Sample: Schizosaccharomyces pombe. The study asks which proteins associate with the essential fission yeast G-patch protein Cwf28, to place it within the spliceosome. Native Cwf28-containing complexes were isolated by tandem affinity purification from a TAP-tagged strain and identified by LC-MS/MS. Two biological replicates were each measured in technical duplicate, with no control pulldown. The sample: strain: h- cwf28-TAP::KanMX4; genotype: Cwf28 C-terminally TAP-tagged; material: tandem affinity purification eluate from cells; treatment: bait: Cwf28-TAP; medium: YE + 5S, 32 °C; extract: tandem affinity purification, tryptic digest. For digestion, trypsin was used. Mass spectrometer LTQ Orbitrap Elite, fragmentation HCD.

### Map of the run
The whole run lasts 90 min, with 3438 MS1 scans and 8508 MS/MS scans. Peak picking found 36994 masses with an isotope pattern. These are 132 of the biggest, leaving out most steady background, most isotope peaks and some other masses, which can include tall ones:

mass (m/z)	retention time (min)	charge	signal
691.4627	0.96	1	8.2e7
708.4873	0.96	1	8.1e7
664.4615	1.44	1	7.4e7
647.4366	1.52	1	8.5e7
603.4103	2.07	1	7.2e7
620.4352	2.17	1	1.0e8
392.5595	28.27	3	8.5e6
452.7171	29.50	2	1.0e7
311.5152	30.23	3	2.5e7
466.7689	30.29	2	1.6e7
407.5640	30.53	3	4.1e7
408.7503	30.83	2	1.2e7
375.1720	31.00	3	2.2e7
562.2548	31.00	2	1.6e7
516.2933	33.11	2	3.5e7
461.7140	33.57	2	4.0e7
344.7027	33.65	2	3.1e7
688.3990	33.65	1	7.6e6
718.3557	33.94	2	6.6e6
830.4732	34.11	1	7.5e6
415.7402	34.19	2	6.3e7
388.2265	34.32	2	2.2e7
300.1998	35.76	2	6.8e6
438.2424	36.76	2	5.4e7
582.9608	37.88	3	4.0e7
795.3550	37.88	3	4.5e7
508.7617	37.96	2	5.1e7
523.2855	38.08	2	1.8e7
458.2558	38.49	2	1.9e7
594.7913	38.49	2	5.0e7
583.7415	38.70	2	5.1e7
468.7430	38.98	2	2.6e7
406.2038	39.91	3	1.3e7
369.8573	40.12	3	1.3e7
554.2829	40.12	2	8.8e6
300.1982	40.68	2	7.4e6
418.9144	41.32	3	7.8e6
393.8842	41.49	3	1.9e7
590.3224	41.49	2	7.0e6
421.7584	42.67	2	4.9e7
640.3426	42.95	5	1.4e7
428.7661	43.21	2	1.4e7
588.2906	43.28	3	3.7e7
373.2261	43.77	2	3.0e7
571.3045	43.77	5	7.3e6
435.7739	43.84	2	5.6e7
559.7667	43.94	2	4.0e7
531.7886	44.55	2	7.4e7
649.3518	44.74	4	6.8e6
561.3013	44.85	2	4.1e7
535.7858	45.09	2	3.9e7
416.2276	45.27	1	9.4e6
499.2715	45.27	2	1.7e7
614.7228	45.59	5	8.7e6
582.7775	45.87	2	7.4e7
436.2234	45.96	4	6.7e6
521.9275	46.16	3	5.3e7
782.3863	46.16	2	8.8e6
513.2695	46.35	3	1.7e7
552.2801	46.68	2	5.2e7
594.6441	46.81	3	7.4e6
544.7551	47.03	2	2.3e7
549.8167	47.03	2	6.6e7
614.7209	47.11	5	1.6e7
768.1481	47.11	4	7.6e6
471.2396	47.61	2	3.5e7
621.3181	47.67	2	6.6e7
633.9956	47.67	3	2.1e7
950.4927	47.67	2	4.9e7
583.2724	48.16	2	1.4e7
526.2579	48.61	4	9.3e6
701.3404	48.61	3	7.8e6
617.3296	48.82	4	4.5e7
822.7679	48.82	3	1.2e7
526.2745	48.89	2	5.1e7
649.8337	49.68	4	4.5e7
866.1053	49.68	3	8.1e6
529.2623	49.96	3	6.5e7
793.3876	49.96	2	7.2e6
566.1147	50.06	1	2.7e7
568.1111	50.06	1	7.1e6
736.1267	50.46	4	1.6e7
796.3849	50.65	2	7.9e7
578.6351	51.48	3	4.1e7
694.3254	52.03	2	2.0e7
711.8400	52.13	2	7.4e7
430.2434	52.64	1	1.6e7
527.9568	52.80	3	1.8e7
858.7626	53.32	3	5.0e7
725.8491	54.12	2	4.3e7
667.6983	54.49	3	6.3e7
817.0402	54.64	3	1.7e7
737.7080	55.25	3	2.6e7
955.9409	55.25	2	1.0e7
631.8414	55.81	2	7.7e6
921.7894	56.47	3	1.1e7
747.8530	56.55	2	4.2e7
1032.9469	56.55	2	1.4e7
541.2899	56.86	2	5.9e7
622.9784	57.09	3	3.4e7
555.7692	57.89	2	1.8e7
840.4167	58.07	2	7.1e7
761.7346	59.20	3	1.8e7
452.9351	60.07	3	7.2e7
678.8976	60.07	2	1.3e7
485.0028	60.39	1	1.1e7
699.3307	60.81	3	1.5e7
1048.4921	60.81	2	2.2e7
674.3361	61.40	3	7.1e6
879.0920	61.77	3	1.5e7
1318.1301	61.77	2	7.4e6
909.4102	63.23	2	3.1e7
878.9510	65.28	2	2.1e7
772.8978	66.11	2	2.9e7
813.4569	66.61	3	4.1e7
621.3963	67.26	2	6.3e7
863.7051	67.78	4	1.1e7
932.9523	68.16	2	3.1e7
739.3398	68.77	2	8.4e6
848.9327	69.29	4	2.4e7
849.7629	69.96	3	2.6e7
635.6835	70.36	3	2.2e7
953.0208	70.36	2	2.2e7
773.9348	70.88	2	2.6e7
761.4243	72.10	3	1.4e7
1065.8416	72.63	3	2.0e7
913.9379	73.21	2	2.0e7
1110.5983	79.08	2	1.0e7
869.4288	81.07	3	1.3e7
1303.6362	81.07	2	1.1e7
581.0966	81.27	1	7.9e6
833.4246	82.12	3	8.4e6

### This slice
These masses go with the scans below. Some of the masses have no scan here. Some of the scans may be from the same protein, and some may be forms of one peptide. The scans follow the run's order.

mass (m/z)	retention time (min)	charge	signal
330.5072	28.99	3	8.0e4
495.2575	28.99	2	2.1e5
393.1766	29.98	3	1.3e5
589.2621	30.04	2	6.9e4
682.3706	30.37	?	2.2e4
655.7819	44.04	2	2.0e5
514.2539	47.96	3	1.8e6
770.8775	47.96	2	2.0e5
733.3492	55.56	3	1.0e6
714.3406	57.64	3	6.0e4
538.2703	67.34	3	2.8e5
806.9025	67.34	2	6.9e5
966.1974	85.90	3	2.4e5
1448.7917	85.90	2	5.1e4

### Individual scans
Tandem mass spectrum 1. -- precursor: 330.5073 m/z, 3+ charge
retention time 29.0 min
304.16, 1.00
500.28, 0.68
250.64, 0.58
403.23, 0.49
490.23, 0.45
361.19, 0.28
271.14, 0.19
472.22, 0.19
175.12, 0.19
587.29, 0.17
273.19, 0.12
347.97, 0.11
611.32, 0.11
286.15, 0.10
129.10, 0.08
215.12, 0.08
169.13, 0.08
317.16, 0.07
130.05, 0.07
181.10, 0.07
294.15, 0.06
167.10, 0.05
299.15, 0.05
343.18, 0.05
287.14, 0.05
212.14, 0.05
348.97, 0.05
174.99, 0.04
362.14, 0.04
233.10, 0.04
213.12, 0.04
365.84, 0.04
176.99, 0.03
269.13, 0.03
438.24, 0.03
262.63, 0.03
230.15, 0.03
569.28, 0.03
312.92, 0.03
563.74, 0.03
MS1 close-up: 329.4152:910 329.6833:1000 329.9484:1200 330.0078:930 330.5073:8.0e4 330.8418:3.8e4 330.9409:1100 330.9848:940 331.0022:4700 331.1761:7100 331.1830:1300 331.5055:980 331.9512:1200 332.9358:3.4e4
Suggested sequence: KTMEPVER - 99%
Marked peaks: 175.12 = y1, 181.10 = b3^2, 212.14 = b2-18, 213.12 = b2-17, 230.15 = b2, 233.10 = int. TM, 250.64 = y4^2, 286.15 = y2-18, 287.14 = y2-17, 294.15 = b5^2, 304.16 = y2, 343.18 = b3-18, 361.19 = b3, 362.14 = int. TME, 403.23 = y3, 472.22 = b4-18, 490.23 = b4, 500.28 = y4, 569.28 = b5-18, 587.29 = b5, 611.32 = y5-18

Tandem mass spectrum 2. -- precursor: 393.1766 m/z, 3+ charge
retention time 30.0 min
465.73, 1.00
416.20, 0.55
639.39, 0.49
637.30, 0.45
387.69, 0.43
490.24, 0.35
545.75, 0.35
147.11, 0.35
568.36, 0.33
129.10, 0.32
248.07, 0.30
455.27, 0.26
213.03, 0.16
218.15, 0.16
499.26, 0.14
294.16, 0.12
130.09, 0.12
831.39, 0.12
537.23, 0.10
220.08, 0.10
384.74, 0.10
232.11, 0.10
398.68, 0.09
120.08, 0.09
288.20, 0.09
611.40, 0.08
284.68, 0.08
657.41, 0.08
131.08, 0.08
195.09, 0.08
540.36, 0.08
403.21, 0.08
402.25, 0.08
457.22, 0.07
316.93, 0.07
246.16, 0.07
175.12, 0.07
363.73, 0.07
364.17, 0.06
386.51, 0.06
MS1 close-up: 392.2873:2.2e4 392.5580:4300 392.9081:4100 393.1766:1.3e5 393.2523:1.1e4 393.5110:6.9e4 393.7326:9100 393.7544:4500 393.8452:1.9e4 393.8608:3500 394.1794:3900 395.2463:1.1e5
Suggested sequence: SC[Carbamidomethyl]VGHFSNNR - 99%
Marked peaks: 120.08 = immonium F, 175.12 = y1, 195.09 = int. GH, 220.08 = a2, 248.07 = b2, 294.16 = int. VGH, 364.17 = y9^3, 387.69 = y6^2, 403.21 = y3, 416.20 = y7^2, 465.73 = y8^2, 490.24 = y4, 537.23 = y9-17^2, 545.75 = y9^2, 637.30 = y5, 831.39 = y7

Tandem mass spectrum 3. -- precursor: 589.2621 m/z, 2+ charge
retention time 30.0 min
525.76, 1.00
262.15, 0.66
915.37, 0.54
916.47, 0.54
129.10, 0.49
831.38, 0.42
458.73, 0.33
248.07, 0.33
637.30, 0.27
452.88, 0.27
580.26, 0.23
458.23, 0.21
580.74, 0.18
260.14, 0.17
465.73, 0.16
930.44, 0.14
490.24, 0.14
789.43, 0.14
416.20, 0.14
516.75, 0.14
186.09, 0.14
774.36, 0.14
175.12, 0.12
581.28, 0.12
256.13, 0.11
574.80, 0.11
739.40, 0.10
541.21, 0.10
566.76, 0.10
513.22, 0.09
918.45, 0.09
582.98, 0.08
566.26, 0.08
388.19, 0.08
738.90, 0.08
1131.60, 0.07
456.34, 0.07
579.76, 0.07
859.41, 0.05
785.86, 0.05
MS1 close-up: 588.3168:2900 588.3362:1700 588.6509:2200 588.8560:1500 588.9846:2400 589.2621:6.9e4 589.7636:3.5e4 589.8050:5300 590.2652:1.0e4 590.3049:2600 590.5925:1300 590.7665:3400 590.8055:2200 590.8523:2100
The same neutral mass as scan 2, at another charge and at about the same time. The peaks in common include scan 2's b2, y1, y4, y5, y7, y7^2 and y8^2.
Suggested sequence: SC[Carbamidomethyl]VGHFSNNR - 99%
Marked peaks: 175.12 = y1, 248.07 = b2, 416.20 = y7^2, 465.73 = y8^2, 490.24 = y4, 513.22 = a5, 541.21 = b5, 580.26 = precursor-18^2, 637.30 = y5, 774.36 = y6, 831.38 = y7

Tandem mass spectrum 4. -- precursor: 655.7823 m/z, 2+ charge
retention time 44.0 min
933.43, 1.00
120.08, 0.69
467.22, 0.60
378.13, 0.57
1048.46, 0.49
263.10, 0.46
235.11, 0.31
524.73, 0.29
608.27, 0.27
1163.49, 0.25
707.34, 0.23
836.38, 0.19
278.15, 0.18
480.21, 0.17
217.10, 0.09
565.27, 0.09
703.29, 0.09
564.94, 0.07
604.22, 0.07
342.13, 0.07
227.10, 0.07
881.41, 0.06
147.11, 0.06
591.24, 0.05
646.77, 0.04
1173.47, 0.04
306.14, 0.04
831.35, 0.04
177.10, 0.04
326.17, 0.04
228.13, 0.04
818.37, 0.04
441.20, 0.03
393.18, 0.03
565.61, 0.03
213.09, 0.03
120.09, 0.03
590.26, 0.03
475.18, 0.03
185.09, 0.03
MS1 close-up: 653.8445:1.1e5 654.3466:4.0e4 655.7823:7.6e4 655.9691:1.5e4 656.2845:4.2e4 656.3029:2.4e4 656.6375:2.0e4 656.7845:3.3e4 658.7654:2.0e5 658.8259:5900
Suggested sequence: FDDPEVQSDMK - 99%
Marked peaks: 120.08 = immonium F, 147.11 = y1, 185.09 = int. DP-28, 213.09 = int. DP, 227.10 = int. PE, 228.13 = int. VQ, 235.11 = a2, 263.10 = b2, 278.15 = y2, 326.17 = int. PEV, 342.13 = int. DPE, 378.13 = b3, 393.18 = y3, 441.20 = int. DPEV, 467.22 = y8^2, 475.18 = b4, 480.21 = y4, 524.73 = y9^2, 590.26 = y5-18, 591.24 = y5-17, 604.22 = b5, 608.27 = y5, 646.77 = precursor-18^2, 703.29 = b6, 707.34 = y6, 818.37 = y7-18, 831.35 = b7, 836.38 = y7, 933.43 = y8, 1048.46 = y9, 1163.49 = y10

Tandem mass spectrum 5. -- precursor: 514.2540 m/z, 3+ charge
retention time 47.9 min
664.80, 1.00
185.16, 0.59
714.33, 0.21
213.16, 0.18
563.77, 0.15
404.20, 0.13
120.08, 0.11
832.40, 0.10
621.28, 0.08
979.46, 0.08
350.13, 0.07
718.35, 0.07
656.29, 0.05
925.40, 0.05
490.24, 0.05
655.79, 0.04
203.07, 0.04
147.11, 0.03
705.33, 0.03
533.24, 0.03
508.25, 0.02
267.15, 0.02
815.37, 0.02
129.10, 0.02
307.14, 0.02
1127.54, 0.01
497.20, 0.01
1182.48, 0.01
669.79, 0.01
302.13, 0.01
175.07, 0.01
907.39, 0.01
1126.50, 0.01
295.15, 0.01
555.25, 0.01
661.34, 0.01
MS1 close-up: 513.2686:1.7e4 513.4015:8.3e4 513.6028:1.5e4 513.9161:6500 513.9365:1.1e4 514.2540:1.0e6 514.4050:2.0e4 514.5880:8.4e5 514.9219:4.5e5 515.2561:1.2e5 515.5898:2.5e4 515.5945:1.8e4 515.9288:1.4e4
Suggested sequence: LVSDFFNGKEPC[Carbamidomethyl]K - 99%
Marked peaks: 120.08 = immonium F, 129.10 = y1-18, 147.11 = y1, 175.07 = int. SD-28, 185.16 = a2, 203.07 = int. SD, 213.16 = b2, 267.15 = int. FF-28, 295.15 = int. FF, 302.13 = int. VSD, 307.14 = y2, 350.13 = int. SDF, 404.20 = y3, 490.24 = y8^2, 497.20 = int. SDFF, 508.25 = precursor-18^3, 533.24 = y4, 555.25 = y9-17^2, 563.77 = y9^2, 621.28 = y10^2, 655.79 = y11-18^2, 656.29 = y11-17^2, 661.34 = y5, 664.80 = y11^2, 705.33 = y12-18^2, 714.33 = y12^2, 718.35 = y6, 815.37 = y7-17, 832.40 = y7, 979.46 = y8

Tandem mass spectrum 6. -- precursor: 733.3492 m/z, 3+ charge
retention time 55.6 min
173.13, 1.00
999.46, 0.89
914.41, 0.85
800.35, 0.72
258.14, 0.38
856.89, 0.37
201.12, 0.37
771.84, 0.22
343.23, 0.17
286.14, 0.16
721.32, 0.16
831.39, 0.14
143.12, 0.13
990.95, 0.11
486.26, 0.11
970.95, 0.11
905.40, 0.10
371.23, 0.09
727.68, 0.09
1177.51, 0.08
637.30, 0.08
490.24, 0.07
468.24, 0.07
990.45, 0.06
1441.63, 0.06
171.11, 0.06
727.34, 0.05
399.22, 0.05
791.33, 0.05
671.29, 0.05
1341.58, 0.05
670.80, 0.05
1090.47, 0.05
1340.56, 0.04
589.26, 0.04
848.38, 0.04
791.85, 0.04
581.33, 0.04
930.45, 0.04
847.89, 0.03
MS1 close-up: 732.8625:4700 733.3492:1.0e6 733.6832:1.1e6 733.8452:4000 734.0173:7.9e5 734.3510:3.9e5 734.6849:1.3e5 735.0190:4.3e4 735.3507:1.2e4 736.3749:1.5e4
Against scan 3, the neutral mass is about 1020.52 Da heavier. Shared peaks include scan 3's y4, y5 and y7.
Suggested sequence: SIGIDLGTTYSC[Carbamidomethyl]VGHFSNNR - 99%
Marked peaks: 143.12 = int. IG-28, 171.11 = int. IG, 173.13 = a2, 201.12 = b2, 258.14 = b3, 286.14 = int. GID, 343.23 = a4, 371.23 = b4, 399.22 = int. IGID, 468.24 = b5-18, 486.26 = b5, 490.24 = y4, 581.33 = b6-18, 589.26 = y10^2, 637.30 = y5, 670.80 = y11^2, 721.32 = y12^2, 727.34 = precursor-18^3, 727.68 = precursor-18^3+i, 771.84 = y13^2, 791.85 = y14-17^2, 800.35 = y14^2, 831.39 = y7, 847.89 = y15-18^2, 848.38 = y15-17^2, 856.89 = y15^2, 905.40 = y16-18^2, 914.41 = y16^2, 930.45 = y8, 970.95 = y17^2, 990.45 = y18-18^2, 990.95 = y18-17^2, 999.46 = y18^2, 1090.47 = y9, 1177.51 = y10, 1441.63 = y12

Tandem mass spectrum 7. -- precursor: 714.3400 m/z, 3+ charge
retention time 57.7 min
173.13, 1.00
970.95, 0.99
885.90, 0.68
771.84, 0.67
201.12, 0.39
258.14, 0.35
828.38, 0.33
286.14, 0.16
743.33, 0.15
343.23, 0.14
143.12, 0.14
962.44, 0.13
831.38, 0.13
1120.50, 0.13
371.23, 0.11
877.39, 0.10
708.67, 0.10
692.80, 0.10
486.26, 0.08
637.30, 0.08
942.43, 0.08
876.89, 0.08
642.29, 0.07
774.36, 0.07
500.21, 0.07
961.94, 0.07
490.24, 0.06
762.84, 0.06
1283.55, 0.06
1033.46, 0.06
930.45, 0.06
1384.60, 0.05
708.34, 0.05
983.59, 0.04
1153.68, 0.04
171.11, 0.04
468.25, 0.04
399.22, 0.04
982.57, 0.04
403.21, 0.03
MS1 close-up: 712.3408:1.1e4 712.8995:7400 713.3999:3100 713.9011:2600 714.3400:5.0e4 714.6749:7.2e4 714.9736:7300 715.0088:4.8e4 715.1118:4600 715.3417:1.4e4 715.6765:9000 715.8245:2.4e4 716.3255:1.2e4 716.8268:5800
Against scan 6, this peptide measures about 57.03 Da lighter. Recurring here: that scan's b2, b3, b4, b5, y4, y5, y7 and y8. Shifted by that mass, divided by the ion's charge: that scan's y9 to 1033.46, y10 to 1120.50, y11^2 to 642.29, y12 to 1384.60, y12^2 to 692.80.
Suggested sequence: SIGIDLGTTYSCVGHFSNNR - 99%
Marked peaks: 143.12 = int. IG-28, 171.11 = int. IG, 173.13 = a2, 201.12 = b2, 258.14 = b3, 286.14 = int. GID, 343.23 = a4, 371.23 = b4, 399.22 = int. IGID, 403.21 = y3, 468.25 = b5-18, 486.26 = b5, 490.24 = y4, 637.30 = y5, 642.29 = y11^2, 692.80 = y12^2, 708.34 = precursor-18^3, 708.67 = precursor-17^3, 743.33 = y13^2, 762.84 = y14-18^2, 771.84 = y14^2, 774.36 = y6, 828.38 = y15^2, 831.38 = y7, 876.89 = y16-18^2, 877.39 = y16-17^2, 885.90 = y16^2, 930.45 = y8, 942.43 = y17^2, 961.94 = y18-18^2, 962.44 = y18-17^2, 970.95 = y18^2, 1033.46 = y9, 1120.50 = y10, 1283.55 = y11, 1384.60 = y12

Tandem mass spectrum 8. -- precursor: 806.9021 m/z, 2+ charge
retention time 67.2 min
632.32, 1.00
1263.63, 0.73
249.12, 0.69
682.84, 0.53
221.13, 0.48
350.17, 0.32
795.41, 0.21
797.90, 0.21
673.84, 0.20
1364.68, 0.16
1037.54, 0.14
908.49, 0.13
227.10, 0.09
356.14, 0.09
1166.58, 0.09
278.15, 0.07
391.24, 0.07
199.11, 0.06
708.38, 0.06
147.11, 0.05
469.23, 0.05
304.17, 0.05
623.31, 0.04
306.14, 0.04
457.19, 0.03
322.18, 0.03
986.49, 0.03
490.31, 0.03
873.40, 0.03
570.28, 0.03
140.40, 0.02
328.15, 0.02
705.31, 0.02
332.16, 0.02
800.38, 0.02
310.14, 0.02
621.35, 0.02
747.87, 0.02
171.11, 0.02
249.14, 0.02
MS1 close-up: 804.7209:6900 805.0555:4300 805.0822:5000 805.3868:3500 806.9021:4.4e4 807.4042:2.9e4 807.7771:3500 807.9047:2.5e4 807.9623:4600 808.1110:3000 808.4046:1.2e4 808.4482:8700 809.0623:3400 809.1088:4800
Suggested sequence: TFTPEEISSMVLMK - 99%
Marked peaks: 147.11 = y1, 171.11 = int. TP-28, 199.11 = int. TP, 221.13 = a2, 227.10 = int. PE, 249.12 = b2, 278.15 = y2, 310.14 = int. TPE-18, 322.18 = a3, 328.15 = int. TPE, 332.16 = b3-18, 350.17 = b3, 356.14 = int. PEE, 391.24 = y3, 457.19 = int. TPEE, 469.23 = int. PEEI, 490.31 = y4, 621.35 = y5, 623.31 = y11-18^2, 632.32 = y11^2, 673.84 = y12-18^2, 682.84 = y12^2, 705.31 = b6, 708.38 = y6, 795.41 = y7, 797.90 = precursor-18^2, 800.38 = b7-18, 908.49 = y8, 1037.54 = y9, 1166.58 = y10, 1263.63 = y11, 1364.68 = y12

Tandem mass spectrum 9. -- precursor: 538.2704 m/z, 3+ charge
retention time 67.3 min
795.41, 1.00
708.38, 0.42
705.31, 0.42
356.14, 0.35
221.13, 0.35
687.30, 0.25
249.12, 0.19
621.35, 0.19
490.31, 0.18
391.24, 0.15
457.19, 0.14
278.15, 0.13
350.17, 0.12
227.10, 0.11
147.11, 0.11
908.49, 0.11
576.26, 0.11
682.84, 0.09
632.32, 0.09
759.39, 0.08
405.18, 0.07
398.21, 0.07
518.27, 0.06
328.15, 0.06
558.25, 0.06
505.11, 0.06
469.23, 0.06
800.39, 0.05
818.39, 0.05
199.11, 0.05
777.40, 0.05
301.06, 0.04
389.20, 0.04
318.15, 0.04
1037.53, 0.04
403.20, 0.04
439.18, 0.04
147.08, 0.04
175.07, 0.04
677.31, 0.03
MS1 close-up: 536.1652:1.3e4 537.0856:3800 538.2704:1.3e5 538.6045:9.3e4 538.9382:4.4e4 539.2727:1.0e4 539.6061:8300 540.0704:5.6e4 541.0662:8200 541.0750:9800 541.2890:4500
The same neutral mass as scan 8, at another charge and at about the same time. Shared peaks include that scan's y4, y5, y6, y7, y8, y9, y11^2 and y12^2.
Suggested sequence: TFTPEEISSMVLMK - 99%
Marked peaks: 147.08 = int. SS-28, 147.11 = y1, 175.07 = int. SS, 199.11 = int. TP, 221.13 = a2, 227.10 = int. PE, 249.12 = b2, 278.15 = y2, 318.15 = int. SMV, 328.15 = int. TPE, 350.17 = b3, 356.14 = int. PEE, 389.20 = y7-18^2, 391.24 = y3, 398.21 = y7^2, 405.18 = int. SSMV, 457.19 = int. TPEE, 469.23 = int. PEEI, 490.31 = y4, 558.25 = b5-18, 576.26 = b5, 621.35 = y5, 632.32 = y11^2, 677.31 = a6, 682.84 = y12^2, 687.30 = b6-18, 705.31 = b6, 708.38 = y6, 777.40 = y7-18, 795.41 = y7, 800.39 = b7-18, 818.39 = b7, 908.49 = y8, 1037.53 = y9

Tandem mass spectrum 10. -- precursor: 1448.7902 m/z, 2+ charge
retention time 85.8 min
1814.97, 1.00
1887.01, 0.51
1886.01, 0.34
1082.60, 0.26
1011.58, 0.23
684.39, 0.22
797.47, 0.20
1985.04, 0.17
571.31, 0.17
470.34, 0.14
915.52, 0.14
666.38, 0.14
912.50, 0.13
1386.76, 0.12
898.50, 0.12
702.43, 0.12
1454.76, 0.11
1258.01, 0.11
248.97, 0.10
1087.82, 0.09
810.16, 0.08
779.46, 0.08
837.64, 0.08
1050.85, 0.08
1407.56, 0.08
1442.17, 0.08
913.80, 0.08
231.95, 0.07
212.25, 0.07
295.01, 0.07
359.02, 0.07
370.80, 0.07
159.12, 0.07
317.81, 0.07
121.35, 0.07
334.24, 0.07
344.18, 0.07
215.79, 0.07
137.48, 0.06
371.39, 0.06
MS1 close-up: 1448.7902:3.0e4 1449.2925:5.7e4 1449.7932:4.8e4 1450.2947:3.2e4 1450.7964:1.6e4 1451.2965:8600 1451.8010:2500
Suggested sequence: TQDLLLLDVAPLSMGIETAGGVMTPLIK - 90%
Marked peaks: 344.18 = int. IET, 470.34 = y4, 571.31 = b5, 666.38 = b6-18, 684.39 = b6, 702.43 = y6, 779.46 = b7-18, 797.47 = b7, 898.50 = y9-17, 912.50 = b8, 915.52 = y9, 1011.58 = b9, 1082.60 = b10, 1386.76 = y14, 1814.97 = y18, 1886.01 = y19, 1887.01 = y19+i

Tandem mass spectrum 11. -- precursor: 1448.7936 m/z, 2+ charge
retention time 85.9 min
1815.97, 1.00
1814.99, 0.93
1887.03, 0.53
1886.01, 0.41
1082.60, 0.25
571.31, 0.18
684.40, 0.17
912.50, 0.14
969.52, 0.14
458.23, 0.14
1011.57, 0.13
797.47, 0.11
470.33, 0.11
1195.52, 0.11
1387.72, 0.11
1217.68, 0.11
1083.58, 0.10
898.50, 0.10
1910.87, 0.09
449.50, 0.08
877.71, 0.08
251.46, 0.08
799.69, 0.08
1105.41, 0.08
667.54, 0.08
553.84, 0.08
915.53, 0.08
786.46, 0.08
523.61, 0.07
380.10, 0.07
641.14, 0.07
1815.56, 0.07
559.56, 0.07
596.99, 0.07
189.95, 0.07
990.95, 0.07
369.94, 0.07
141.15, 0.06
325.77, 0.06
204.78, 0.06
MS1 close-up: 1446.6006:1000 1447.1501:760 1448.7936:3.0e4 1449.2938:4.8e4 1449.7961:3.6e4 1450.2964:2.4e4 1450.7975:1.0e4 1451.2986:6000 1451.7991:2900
Same precursor as scan 10 and at about the same time. The peaks in common include that scan's b7, b8, b9, b10, y4, y9, y18 and y19.
Suggested sequence: TQDLLLLDVAPLSMGIETAGGVMTPLIK - 90%
Marked peaks: 458.23 = b4, 470.33 = y4, 571.31 = b5, 684.40 = b6, 797.47 = b7, 898.50 = y9-17, 912.50 = b8, 915.53 = y9, 1011.57 = b9, 1082.60 = b10, 1814.99 = y18, 1886.01 = y19

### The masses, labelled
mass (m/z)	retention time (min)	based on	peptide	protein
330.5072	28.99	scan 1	KTMEPVER	ssa2
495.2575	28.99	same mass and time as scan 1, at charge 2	KTMEPVER	ssa2
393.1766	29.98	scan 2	SC[Carbamidomethyl]VGHFSNNR	ssa2 (or a close relative)
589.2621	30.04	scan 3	SC[Carbamidomethyl]VGHFSNNR	ssa2 (or a close relative)
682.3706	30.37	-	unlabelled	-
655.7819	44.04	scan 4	FDDPEVQSDMK	ssa2
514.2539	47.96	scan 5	LVSDFFNGKEPC[Carbamidomethyl]K	ssa2 (or a close relative)
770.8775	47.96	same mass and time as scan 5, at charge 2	LVSDFFNGKEPC[Carbamidomethyl]K	ssa2 (or a close relative)
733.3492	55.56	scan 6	SIGIDLGTTYSC[Carbamidomethyl]VGHFSNNR	ssa2 (or a close relative)
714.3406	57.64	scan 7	SIGIDLGTTYSCVGHFSNNR	ssa2 (or a close relative)
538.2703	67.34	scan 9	TFTPEEISSMVLMK	ssa2
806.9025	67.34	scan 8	TFTPEEISSMVLMK	ssa2
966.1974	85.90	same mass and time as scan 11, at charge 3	TQDLLLLDVAPLSMGIETAGGVMTPLIK	ssa2
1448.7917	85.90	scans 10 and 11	TQDLLLLDVAPLSMGIETAGGVMTPLIK	ssa2

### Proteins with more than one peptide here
- Scans 1, 2, 3, 4, 5, 6, 7, 8, 9, 10 and 11: 7 peptides of Probable heat shock protein ssa2 (ssa2, O59855). These scans cover residues 4-23, 76-86, 111-124, 310-317, 347-359 and 386-413 of its 647 residues. 3 of the peptides could also come from a close relative.